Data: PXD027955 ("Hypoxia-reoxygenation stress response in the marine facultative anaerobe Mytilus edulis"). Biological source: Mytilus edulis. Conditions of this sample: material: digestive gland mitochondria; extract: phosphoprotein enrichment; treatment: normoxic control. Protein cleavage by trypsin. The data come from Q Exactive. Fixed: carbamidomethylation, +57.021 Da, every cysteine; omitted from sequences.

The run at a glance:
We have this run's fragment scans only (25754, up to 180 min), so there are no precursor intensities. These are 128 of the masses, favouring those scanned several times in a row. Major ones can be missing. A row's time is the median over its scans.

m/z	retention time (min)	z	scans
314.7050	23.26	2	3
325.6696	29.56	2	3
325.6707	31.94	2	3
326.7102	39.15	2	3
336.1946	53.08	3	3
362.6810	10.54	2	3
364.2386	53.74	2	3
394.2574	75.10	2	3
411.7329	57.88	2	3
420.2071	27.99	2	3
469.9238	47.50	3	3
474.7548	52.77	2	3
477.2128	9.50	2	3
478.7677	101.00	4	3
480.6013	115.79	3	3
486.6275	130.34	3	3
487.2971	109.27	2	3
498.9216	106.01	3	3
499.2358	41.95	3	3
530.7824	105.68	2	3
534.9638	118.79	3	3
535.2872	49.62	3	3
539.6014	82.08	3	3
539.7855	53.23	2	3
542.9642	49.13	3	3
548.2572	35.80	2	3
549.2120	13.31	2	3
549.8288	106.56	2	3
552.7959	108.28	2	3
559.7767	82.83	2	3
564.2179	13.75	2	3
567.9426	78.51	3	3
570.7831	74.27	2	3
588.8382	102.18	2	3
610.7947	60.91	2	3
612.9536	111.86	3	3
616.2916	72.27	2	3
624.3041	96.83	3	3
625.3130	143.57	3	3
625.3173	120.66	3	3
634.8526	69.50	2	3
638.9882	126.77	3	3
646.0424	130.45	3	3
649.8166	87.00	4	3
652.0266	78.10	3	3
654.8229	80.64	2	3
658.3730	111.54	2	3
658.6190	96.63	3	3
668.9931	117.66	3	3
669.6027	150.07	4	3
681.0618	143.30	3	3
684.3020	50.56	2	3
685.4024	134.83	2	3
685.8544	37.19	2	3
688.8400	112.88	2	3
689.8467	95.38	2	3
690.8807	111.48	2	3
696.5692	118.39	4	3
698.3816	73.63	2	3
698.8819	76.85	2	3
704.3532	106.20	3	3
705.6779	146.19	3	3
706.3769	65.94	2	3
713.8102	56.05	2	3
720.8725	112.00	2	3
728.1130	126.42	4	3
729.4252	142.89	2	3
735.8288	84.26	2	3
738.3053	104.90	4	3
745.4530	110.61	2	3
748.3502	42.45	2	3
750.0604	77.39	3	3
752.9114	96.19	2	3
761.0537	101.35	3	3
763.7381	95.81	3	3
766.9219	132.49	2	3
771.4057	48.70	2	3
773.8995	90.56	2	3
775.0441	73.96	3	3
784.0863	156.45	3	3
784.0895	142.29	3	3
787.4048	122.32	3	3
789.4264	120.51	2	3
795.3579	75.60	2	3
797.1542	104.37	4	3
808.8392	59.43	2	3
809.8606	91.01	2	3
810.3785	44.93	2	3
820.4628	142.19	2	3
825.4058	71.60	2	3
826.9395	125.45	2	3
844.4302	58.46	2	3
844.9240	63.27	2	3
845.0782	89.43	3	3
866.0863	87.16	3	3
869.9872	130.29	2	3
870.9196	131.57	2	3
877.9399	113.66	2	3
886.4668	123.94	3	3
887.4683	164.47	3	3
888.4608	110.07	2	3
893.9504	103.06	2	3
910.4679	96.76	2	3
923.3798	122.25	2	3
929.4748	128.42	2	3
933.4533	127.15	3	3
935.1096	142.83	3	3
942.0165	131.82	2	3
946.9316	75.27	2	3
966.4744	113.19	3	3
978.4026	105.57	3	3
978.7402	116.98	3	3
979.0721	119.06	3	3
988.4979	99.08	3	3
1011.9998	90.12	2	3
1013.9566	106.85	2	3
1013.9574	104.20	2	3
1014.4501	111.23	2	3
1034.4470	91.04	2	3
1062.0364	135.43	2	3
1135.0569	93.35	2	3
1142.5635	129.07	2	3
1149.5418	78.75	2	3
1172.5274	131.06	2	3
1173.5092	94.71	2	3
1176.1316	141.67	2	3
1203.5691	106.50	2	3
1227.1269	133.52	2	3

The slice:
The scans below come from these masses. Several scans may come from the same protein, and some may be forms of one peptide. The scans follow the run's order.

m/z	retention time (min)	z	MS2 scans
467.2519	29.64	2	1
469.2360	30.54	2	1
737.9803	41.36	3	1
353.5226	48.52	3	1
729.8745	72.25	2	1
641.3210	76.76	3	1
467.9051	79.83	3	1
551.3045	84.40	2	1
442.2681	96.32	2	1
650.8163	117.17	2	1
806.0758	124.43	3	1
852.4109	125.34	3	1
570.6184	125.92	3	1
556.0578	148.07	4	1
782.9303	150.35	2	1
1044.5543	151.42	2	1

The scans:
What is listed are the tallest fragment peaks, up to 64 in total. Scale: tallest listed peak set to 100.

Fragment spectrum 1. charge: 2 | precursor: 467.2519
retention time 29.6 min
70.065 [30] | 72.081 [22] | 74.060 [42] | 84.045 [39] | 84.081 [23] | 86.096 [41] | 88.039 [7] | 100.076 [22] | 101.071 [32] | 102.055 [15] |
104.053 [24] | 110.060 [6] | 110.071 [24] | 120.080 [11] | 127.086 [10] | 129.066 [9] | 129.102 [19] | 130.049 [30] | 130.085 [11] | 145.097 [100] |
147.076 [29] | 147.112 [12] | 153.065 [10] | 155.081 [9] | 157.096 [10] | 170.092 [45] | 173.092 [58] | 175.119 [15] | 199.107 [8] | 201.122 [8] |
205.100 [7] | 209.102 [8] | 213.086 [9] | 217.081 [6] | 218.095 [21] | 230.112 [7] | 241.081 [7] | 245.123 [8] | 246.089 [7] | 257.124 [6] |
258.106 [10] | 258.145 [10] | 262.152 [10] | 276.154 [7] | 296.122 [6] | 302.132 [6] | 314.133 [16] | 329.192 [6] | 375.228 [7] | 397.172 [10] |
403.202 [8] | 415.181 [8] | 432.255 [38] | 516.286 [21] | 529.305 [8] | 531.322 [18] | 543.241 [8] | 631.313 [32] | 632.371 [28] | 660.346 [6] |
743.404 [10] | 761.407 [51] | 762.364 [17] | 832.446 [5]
Possible sequences:
1. TAETVGISR: confident, 99%
From: DNA polymerase subunit gamma-1 (MEDL_34650, A0A8S3SMI3)
Matched peaks:
72.081: immonium V
74.060: a1
84.045: immonium E-H2O
86.096: immonium L/I
102.055: immonium E
129.102: int(VG-CO)
145.097: a2
155.081: b2-H2O
157.096: int(VG)
173.092: b2
175.119: y1
201.122: int(TV)
245.123: y2-NH3
258.145: int(TVG)
262.152: y2
302.132: b3
375.228: y3
432.255: y4
531.322: y5
632.371: y6
743.404: y7-H2O
761.407: y7
832.446: y8

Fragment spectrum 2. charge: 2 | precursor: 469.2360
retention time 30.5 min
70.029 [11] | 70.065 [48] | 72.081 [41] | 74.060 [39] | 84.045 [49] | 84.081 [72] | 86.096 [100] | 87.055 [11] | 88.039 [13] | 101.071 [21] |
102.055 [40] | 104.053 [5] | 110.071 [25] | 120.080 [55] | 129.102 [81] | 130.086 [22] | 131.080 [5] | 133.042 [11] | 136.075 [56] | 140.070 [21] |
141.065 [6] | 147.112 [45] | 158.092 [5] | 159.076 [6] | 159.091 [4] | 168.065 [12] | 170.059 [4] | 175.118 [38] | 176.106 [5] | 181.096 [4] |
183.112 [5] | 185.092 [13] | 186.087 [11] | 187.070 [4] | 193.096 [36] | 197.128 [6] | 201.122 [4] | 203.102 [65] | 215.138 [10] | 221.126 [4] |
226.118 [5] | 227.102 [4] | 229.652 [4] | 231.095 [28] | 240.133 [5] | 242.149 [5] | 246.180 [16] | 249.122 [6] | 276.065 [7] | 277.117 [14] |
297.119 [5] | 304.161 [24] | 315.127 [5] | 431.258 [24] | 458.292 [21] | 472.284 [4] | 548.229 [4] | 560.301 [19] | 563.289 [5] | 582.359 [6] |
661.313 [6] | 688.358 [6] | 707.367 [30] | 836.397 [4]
Possible sequences:
1. TEFEGQVK: confident, 99%
From: Acylglycerol kinase, mitochondrial (MEDL_42072, A0A8S3TDP1)
Matched peaks:
72.081: immonium V
74.060: a1
84.045: immonium E-H2O
84.081: immonium K-NH3
101.071: immonium Q
102.055: immonium E
120.080: immonium F
129.102: y1-H2O
130.086: y1-NH3
147.112: y1
203.102: a2
231.095: b2
246.180: y2
297.119: int(EGQ-H2O)
315.127: int(EGQ)
431.258: y4
560.301: y5
707.367: y6

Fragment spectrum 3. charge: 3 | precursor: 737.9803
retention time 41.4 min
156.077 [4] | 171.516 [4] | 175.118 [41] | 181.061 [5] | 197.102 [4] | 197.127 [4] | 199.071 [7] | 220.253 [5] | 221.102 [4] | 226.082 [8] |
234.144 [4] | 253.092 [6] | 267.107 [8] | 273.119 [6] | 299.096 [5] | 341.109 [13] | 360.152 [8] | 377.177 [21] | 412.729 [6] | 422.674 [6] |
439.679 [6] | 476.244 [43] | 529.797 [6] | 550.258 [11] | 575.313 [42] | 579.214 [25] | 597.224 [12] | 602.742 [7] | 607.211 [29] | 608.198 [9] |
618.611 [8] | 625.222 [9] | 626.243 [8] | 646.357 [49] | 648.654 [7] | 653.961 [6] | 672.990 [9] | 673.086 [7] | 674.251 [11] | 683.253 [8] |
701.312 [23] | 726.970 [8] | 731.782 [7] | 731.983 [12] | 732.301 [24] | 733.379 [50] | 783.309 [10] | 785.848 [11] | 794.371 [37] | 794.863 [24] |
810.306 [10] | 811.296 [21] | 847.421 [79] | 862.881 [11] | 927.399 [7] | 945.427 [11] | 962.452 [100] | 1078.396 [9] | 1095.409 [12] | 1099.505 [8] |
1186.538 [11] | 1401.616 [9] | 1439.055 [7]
Possible sequences:
1. ENDEHWSQSHDNSAVVSDR: confident, 99%
From: a variant or close relative of GIT2 (MEDL_49878, A0A8S3TUU6)
Matched peaks:
175.118: y1
226.082: b2-H2O
253.092: int(HD)
267.107: int(EH)
273.119: y2-NH3
341.109: b3-H2O
360.152: y3-NH3
377.177: y3
476.244: y4
550.258: y10(2+)
575.313: y5
597.224: a5
607.211: b5-H2O
608.198: b5-NH3
618.611: y16(3+)
625.222: b5
646.357: y6
674.251: b11-H2O(2+)
683.253: b11(2+)
701.312: y13(2+)
731.983: p-H2O(3+)
732.301: p-NH3(3+)
733.379: y7
785.848: y14-NH3(2+)
810.306: b14-H2O(2+)
811.296: b6
847.421: y8
862.881: y15(2+)
927.399: y16(2+)
945.427: y9-NH3
962.452: y9
1095.409: b9-H2O
1099.505: y10
1186.538: y11
1401.616: y13

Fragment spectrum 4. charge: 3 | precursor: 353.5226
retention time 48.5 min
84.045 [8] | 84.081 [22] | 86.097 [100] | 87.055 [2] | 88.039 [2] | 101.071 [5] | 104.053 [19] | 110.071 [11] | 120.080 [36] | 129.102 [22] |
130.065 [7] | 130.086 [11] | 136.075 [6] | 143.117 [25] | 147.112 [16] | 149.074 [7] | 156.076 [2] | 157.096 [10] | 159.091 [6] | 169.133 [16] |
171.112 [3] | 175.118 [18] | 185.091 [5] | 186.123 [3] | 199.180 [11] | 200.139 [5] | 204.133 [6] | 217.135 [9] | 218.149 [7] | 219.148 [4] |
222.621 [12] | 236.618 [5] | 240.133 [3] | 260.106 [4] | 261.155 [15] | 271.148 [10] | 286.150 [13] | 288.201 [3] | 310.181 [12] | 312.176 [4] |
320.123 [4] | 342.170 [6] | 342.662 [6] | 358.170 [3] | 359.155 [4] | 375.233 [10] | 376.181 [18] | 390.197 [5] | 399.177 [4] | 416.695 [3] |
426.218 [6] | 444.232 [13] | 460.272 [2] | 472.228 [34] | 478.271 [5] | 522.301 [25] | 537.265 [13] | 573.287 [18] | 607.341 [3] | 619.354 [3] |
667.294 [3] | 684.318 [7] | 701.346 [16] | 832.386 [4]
Possible sequences:
1. LLMQFNHR: confident, 99%
From: DNA polymerase subunit gamma-1 (MEDL_34650, A0A8S3SMI3)
Matched peaks:
84.045: immonium Q-NH3
86.097: immonium L/I
87.055: immonium N
101.071: immonium Q
104.053: immonium M
110.071: immonium H
120.080: immonium F
175.118: y1
199.180: a2
312.176: y2
342.662: y5-NH3(2+)
399.177: int(FNH)
416.695: y6(2+)
426.218: y3
573.287: y4
684.318: y5-NH3
701.346: y5
832.386: y6

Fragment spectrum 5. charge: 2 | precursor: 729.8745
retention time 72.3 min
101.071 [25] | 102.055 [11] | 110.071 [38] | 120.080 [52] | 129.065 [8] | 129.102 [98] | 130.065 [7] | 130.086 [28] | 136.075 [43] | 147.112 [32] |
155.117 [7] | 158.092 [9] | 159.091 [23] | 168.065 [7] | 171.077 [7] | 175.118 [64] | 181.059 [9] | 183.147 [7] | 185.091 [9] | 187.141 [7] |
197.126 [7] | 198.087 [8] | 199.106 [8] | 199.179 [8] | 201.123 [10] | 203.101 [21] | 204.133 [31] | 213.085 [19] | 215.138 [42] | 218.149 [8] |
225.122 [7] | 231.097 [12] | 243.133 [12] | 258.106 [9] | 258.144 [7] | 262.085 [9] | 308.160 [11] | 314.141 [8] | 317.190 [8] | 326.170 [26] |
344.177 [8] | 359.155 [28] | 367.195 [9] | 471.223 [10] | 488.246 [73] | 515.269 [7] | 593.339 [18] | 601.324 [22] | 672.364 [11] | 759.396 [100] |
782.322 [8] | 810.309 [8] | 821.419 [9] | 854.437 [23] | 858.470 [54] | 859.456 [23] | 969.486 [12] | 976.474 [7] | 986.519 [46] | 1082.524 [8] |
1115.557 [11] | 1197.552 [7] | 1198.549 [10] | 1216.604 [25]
Possible sequences:
1. EITEQVSALPTDR: confident, 99%
From: RING-type domain-containing protein (MEDL_1766, A0A8S3PR88)
Matched peaks:
101.071: immonium Q
102.055: a1
158.092: y1-NH3
175.118: y1
199.106: int(PT)
203.101: int(TE-CO)
213.085: int(TE-H2O)
215.138: a2
225.122: b2-H2O
231.097: int(TE)
243.133: b2
258.106: int(EQ)
258.144: int(VSA)
326.170: b3-H2O
344.177: b3
359.155: int(TEQ)
471.223: y4-NH3
488.246: y4
601.324: y5
672.364: y6
759.396: y7
858.470: y8
969.486: y9-NH3
986.519: y9
1115.557: y10
1216.604: y11

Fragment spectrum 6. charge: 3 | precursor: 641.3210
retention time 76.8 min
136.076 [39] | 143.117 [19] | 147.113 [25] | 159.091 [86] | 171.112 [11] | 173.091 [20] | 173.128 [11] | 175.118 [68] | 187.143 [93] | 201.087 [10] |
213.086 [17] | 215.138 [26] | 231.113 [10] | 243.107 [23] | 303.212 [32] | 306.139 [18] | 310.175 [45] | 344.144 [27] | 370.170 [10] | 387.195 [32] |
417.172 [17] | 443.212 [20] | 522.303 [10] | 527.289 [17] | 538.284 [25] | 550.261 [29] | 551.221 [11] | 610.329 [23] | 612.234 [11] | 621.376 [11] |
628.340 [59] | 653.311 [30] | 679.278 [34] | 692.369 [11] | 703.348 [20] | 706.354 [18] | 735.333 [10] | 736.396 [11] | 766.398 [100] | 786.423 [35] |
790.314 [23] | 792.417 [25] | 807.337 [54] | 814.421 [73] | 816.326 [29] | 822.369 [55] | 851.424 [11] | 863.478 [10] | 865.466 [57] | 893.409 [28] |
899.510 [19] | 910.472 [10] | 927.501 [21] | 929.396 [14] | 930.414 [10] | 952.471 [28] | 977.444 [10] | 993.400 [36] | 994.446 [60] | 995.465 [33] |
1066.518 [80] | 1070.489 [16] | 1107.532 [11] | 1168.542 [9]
Possible sequences:
1. RAVEATWLTASNAYPDR picked at isotope +1: confident, 99%
From: DNA polymerase subunit gamma-1 (MEDL_34650, A0A8S3SMI3)
Matched peaks:
136.076: immonium Y
159.091: immonium W
175.118: y1
370.170: y3-NH3
387.195: y3
527.289: b5
550.261: y4
610.329: b6-H2O
628.340: b6
735.333: y6
786.423: a7
814.421: b7
822.369: y7
893.409: y8
899.510: a8
910.472: b8-NH3
927.501: b8
977.444: y9-NH3
994.446: y9
1107.532: y10

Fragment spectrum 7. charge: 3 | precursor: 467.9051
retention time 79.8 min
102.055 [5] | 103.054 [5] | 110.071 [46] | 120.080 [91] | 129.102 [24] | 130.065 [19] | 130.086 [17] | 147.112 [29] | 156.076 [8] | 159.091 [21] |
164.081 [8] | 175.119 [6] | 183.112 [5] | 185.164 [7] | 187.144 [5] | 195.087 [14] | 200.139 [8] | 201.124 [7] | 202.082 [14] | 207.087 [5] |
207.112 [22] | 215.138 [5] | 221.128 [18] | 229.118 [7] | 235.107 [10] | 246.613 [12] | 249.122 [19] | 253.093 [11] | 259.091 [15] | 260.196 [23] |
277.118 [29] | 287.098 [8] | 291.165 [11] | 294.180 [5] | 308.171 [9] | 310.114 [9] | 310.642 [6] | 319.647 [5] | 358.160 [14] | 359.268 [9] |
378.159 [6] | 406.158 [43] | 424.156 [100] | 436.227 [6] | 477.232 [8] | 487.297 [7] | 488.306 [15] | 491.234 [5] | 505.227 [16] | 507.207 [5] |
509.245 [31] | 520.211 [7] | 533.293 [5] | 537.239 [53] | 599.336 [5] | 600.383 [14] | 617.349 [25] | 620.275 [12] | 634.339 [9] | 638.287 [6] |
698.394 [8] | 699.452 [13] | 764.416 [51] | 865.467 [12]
Possible sequences:
1. HGDNITQIYVNK: probable, 90%
From: GNRHR (MEDL_11068, A0A8S3QL17)
Matched peaks:
110.071: immonium H
129.102: y1-H2O
130.086: y1-NH3
147.112: y1
195.087: b2
287.098: int(GDN)
310.114: b3
310.642: b6-H2O(2+)
319.647: b6(2+)
424.156: b4
509.245: a5
520.211: b5-NH3
537.239: b5
620.275: b6-H2O
638.287: b6
865.467: y7

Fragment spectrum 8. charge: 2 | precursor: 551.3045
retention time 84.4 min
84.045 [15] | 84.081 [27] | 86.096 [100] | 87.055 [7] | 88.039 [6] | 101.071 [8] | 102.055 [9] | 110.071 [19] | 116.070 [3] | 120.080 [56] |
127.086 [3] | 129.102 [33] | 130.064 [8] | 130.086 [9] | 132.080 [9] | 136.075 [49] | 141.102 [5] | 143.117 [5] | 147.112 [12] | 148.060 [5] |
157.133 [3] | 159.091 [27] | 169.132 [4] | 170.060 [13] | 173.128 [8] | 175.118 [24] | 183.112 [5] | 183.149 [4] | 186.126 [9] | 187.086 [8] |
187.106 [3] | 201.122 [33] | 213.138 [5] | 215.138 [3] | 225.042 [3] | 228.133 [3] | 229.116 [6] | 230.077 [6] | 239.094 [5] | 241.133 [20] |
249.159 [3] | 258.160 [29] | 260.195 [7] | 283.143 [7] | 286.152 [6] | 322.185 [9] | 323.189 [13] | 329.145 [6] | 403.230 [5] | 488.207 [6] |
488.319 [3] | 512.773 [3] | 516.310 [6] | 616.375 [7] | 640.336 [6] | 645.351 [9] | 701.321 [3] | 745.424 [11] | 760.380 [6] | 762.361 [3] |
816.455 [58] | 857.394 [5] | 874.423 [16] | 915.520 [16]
Possible sequences:
1. WVAEQLISR: confident, 99%
From: Carrier domain-containing protein (MEDL_44128, A0A8S3TLV5)
Matched peaks:
84.045: immonium E-H2O
86.096: immonium L/I
101.071: immonium Q
102.055: immonium E
159.091: immonium W
175.118: y1
258.160: a2
286.152: b2
329.145: int(AEQ)
488.319: y4
616.375: y5
745.424: y6
816.455: y7
915.520: y8

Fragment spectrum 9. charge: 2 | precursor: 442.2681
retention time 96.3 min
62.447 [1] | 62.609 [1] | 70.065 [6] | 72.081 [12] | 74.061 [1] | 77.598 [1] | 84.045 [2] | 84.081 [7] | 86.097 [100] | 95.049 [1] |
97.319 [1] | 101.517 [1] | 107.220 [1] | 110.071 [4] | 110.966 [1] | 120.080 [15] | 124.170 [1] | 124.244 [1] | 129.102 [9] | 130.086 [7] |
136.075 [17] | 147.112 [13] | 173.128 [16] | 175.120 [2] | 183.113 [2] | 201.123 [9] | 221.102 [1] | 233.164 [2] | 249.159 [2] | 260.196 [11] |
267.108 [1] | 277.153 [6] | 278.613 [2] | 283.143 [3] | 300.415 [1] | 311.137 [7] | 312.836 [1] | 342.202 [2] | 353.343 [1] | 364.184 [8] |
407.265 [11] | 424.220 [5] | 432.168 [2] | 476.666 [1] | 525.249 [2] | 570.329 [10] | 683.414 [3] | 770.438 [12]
Possible sequences:
1. LSIYFLK: confident, 99%
From: UPF0669 protein C6orf120 homolog,UPF0669 protein v1g209471 (MEDL_52974, A0A8S3U9Q9)
Matched peaks:
84.081: immonium K-NH3
86.097: immonium L/I
120.080: immonium F
129.102: y1-H2O
130.086: y1-NH3
136.075: immonium Y
147.112: y1
173.128: a2
183.113: b2-H2O
201.123: b2
260.196: y2
277.153: y4-NH3(2+)
283.143: int(YF-CO)
311.137: int(YF)
364.184: int(SIY)
407.265: y3
424.220: int(IYF)
570.329: y4
683.414: y5
770.438: y6

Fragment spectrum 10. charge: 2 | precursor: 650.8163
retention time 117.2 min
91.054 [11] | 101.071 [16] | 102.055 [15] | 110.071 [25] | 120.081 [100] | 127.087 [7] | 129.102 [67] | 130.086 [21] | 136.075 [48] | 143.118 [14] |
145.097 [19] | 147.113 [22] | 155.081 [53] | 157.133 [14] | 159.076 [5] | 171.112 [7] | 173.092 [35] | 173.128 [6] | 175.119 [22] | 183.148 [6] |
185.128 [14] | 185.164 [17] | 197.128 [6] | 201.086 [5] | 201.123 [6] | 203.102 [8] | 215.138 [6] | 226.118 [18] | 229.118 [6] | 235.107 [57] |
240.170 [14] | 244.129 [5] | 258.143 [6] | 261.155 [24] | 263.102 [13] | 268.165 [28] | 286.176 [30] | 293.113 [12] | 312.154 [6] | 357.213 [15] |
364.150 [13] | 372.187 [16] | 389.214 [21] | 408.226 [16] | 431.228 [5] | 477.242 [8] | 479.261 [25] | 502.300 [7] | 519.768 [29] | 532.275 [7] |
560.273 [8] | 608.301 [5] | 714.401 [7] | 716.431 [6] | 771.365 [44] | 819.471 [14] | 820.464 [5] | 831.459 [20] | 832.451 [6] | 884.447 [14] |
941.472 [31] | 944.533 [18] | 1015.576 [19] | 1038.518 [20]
Possible sequences:
1. DFPGIYEAFNK: confident, 99%
From: COPS8 (MEDL_57254, A0A8S3UR33)
Matched peaks:
102.055: immonium E
120.081: immonium F
127.087: int(PG-CO)
129.102: y1-H2O
130.086: y1-NH3
136.075: immonium Y
143.118: int(GI-CO)
147.113: y1
155.081: int(PG)
171.112: int(GI)
201.086: int(EA)
235.107: a2
244.129: y2-NH3
261.155: y2
263.102: b2
268.165: int(PGI)
293.113: int(YE)
364.150: int(YEA)
408.226: y3
431.228: int(PGIY)
479.261: y4
519.768: y9(2+)
560.273: int(PGIYE)
608.301: y5
771.365: y6
884.447: y7
941.472: y8
1038.518: y9
Apparently also in the isolation window: TAIAIDTIINQK, 2+, precursor 650.88. Ions: b2 173.092, b3 286.176, b4 357.213, y3 389.214, y4 502.300, y6 716.431, y7 831.459, y8 944.533, y9 1015.576

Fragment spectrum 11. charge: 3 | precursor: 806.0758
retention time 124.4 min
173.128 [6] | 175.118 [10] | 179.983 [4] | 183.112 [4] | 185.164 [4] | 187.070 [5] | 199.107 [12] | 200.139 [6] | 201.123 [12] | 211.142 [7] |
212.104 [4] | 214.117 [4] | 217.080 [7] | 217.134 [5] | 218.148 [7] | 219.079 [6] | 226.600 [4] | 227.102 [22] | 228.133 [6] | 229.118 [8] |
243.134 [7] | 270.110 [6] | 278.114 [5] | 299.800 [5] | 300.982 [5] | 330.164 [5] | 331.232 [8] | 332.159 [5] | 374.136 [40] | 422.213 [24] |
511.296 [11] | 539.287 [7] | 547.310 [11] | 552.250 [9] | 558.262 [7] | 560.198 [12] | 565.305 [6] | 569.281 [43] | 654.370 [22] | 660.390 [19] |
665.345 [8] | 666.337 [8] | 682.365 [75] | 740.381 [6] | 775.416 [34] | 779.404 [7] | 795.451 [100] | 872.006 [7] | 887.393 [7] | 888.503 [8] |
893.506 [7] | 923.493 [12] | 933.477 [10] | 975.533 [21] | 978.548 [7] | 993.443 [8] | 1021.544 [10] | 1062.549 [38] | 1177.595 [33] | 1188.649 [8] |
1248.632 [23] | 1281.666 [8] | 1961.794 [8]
Possible sequences:
1. NGIHFIIPEM[Oxidation]ADSSLDLSELAK: confident, 99%
From: GIT2 (MEDL_49878, A0A8S3TUU6)
Matched peaks:
187.070: int(AD)
199.107: int(PE-CO)
200.139: y2-H2O
201.123: y2-NH3
211.142: int(IP)
217.080: int(SE)
218.148: y2
219.079: int(M[Oxidation]A)
227.102: int(PE)
229.118: int(LD)
243.134: int(EL)
330.164: int(LSE)
331.232: y3
374.136: int(PEM[Oxidation])
422.213: b4
547.310: y5
552.250: b5-NH3
560.198: int(PEM[Oxidation]AD)
569.281: b5
654.370: a6
660.390: y6
665.345: b6-NH3
682.365: b6
775.416: y7
795.451: b7
888.503: y8
975.533: y9
1021.544: b9
1177.595: y11
1248.632: y12

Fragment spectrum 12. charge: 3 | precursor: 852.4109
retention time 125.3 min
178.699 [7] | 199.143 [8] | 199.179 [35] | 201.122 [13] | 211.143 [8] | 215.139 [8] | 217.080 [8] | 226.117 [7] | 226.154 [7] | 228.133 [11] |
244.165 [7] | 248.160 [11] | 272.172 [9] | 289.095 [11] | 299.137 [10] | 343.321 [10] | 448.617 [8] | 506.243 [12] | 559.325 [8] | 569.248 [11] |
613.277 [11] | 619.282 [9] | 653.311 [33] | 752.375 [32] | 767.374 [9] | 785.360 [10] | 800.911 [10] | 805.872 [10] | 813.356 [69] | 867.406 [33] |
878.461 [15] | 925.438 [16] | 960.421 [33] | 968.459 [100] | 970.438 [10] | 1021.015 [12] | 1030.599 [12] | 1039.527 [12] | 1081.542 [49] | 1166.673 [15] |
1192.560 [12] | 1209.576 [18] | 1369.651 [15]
Possible sequences:
1. LIPKEEEAEFCQITDVFEETK: confident, 99%
From: Uncharacterized protein (MEDL_68361, A0A8S3VGG7)
Matched peaks:
199.179: a2
211.143: int(IP)
215.139: int(IT)
217.080: int(TD)
226.154: int(PK)
248.160: y2
289.095: int(CQ)
506.243: y4
613.277: int(PKEEE)
653.311: y5
752.375: y6
867.406: y7
968.459: y8
1039.527: b9
1081.542: y9
1192.560: y10-NH3
1209.576: y10
1369.651: y11

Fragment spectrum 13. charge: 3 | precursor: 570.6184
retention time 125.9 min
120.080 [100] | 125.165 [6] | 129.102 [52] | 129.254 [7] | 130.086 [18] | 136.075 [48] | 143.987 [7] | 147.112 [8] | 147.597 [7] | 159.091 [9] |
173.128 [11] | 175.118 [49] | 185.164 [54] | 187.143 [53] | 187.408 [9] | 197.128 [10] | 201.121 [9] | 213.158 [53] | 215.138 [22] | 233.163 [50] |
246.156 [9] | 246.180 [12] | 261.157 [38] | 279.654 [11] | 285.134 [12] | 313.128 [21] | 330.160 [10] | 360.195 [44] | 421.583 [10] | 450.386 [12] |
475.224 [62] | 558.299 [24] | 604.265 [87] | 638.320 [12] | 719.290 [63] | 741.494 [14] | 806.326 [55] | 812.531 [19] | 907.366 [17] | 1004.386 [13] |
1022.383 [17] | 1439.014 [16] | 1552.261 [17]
Possible sequences: not identified

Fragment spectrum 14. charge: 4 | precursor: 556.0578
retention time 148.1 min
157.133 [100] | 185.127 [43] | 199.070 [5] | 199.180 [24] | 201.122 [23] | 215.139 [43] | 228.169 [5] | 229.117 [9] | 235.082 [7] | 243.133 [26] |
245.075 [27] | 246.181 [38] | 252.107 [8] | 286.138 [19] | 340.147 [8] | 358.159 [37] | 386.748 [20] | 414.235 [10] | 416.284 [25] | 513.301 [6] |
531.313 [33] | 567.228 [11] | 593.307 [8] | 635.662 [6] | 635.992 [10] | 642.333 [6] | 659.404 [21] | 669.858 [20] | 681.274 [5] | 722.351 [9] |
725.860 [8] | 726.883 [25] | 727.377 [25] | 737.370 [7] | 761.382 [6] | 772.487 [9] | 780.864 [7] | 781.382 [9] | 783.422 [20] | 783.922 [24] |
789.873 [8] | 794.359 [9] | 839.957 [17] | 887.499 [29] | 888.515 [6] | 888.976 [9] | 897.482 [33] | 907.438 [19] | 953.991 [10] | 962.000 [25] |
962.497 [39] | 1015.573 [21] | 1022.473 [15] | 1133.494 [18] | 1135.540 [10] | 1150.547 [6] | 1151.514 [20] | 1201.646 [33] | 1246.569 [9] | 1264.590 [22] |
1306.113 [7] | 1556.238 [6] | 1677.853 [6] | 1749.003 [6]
Possible sequences: not identified

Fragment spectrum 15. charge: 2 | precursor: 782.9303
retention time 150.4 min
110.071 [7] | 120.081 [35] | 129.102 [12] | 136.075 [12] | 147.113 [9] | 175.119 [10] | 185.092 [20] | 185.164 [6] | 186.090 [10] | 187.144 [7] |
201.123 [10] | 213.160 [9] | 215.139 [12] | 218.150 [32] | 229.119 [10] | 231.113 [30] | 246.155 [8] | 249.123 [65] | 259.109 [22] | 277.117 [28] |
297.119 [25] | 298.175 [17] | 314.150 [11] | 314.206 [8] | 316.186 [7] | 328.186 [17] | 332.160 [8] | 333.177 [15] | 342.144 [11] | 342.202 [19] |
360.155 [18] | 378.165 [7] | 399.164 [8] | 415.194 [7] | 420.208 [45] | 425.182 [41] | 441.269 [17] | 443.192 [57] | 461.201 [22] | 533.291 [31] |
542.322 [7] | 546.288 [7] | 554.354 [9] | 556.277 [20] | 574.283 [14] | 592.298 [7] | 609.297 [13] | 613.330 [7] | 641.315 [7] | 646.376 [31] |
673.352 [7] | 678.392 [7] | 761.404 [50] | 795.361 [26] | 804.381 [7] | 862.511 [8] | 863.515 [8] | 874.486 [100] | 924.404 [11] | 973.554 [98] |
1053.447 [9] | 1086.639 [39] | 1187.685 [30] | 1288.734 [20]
Possible sequences:
1. EFTTLVIDILSDAK: confident, 99%
From: GIT2 (MEDL_49878, A0A8S3TUU6)
Matched peaks:
120.081: immonium F
129.102: y1-H2O
147.113: y1
185.164: int(LV-CO)
187.144: int(TL-CO)
201.123: y2-NH3
213.160: int(LV)
215.139: int(TL)
218.150: y2
229.119: int(ID)
249.123: a2
259.109: b2-H2O
277.117: b2
298.175: int(TTL-H2O)
314.206: int(TLV)
316.186: int(TTL)
328.186: int(VID)
333.177: y3
342.202: int(IDI)
360.155: b3-H2O
378.165: b3
420.208: y4
441.269: int(LVID)
461.201: b4-H2O
533.291: y5
574.283: b5-H2O
592.298: b5
646.376: y6
673.352: b6-H2O
761.404: y7
874.486: y8
973.554: y9
1086.639: y10
1187.685: y11
1288.734: y12
Apparently also in the isolation window: AFVHWYVGEGM[Oxidation]EEGEFSEAR, 3+, precursor 782.68. Ions: y1 175.119, y2 246.155, y5 609.297, b5 641.315, y7 795.361, b6 804.381, y8 924.404, y9 1053.447

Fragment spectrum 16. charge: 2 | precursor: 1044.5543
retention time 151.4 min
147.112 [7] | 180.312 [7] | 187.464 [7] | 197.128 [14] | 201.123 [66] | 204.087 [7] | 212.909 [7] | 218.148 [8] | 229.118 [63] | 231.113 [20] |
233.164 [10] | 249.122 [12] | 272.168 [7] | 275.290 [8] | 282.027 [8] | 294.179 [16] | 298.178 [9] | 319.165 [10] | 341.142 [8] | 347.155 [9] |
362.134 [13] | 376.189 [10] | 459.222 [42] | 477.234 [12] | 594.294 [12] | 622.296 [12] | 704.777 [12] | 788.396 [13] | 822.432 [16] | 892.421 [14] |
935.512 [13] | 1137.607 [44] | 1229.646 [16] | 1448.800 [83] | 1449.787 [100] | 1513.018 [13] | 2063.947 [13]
Possible sequences:
1. DLFTYPTITTLSQFIEAK: confident, 99%
From: Carrier domain-containing protein (MEDL_44128, A0A8S3TLV5)
Matched peaks:
147.112: y1
201.123: a2
218.148: y2
229.118: b2
231.113: int(FT-H2O)
249.122: int(FT)
376.189: b3
459.222: b4-H2O
477.234: b4
622.296: b5-H2O
822.432: y7
935.512: y8
1137.607: y10
1448.800: y13

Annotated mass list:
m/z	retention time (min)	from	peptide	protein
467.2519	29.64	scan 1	TAETVGISR	DNA polymerase subunit gamma-1 (A0A8S3SMI3)
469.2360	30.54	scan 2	TEFEGQVK	Acylglycerol kinase, mitochondrial (A0A8S3TDP1)
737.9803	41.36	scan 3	ENDEHWSQSHDNSAVVSDR	a variant or close relative of GIT2 (A0A8S3TUU6)
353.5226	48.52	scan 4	LLMQFNHR	DNA polymerase subunit gamma-1 (A0A8S3SMI3)
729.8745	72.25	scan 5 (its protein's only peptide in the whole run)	EITEQVSALPTDR	RING-type domain-containing protein (A0A8S3PR88) (rests on one peptide)
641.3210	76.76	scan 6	RAVEATWLTASNAYPDR picked at isotope +1	DNA polymerase subunit gamma-1 (A0A8S3SMI3)
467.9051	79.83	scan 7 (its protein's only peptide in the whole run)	HGDNITQIYVNK	GNRHR (A0A8S3QL17) (rests on one peptide)
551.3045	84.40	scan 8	WVAEQLISR	Carrier domain-containing protein (A0A8S3TLV5)
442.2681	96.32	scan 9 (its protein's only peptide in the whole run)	LSIYFLK	UPF0669 protein C6orf120 homolog,UPF0669 protein v1g209471 (A0A8S3U9Q9) (rests on one peptide)
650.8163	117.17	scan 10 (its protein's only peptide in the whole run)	DFPGIYEAFNK	COPS8 (A0A8S3UR33) (rests on one peptide)
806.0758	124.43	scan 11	NGIHFIIPEM[Oxidation]ADSSLDLSELAK	GIT2 (A0A8S3TUU6)
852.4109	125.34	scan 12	LIPKEEEAEFCQITDVFEETK	Uncharacterized protein (A0A8S3VGG7)
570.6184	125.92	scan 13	unlabelled	-
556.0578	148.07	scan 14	unlabelled	-
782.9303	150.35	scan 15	EFTTLVIDILSDAK	GIT2 (A0A8S3TUU6)
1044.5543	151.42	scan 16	DLFTYPTITTLSQFIEAK	Carrier domain-containing protein (A0A8S3TLV5)

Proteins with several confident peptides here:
- Scans 1, 4 and 6: 3 peptides of DNA polymerase subunit gamma-1 (MEDL_34650, A0A8S3SMI3). These scans cover residues 85-101, 510-518 and 540-547 of its 769 residues.
- Scans 3, 11 and 15: 3 peptides of GIT2 (MEDL_49878, A0A8S3TUU6) or of its close relatives.
- Scans 8 and 16: 2 peptides of Carrier domain-containing protein (MEDL_44128, A0A8S3TLV5). These scans cover residues 599-616 and 851-859 of its 2280 residues.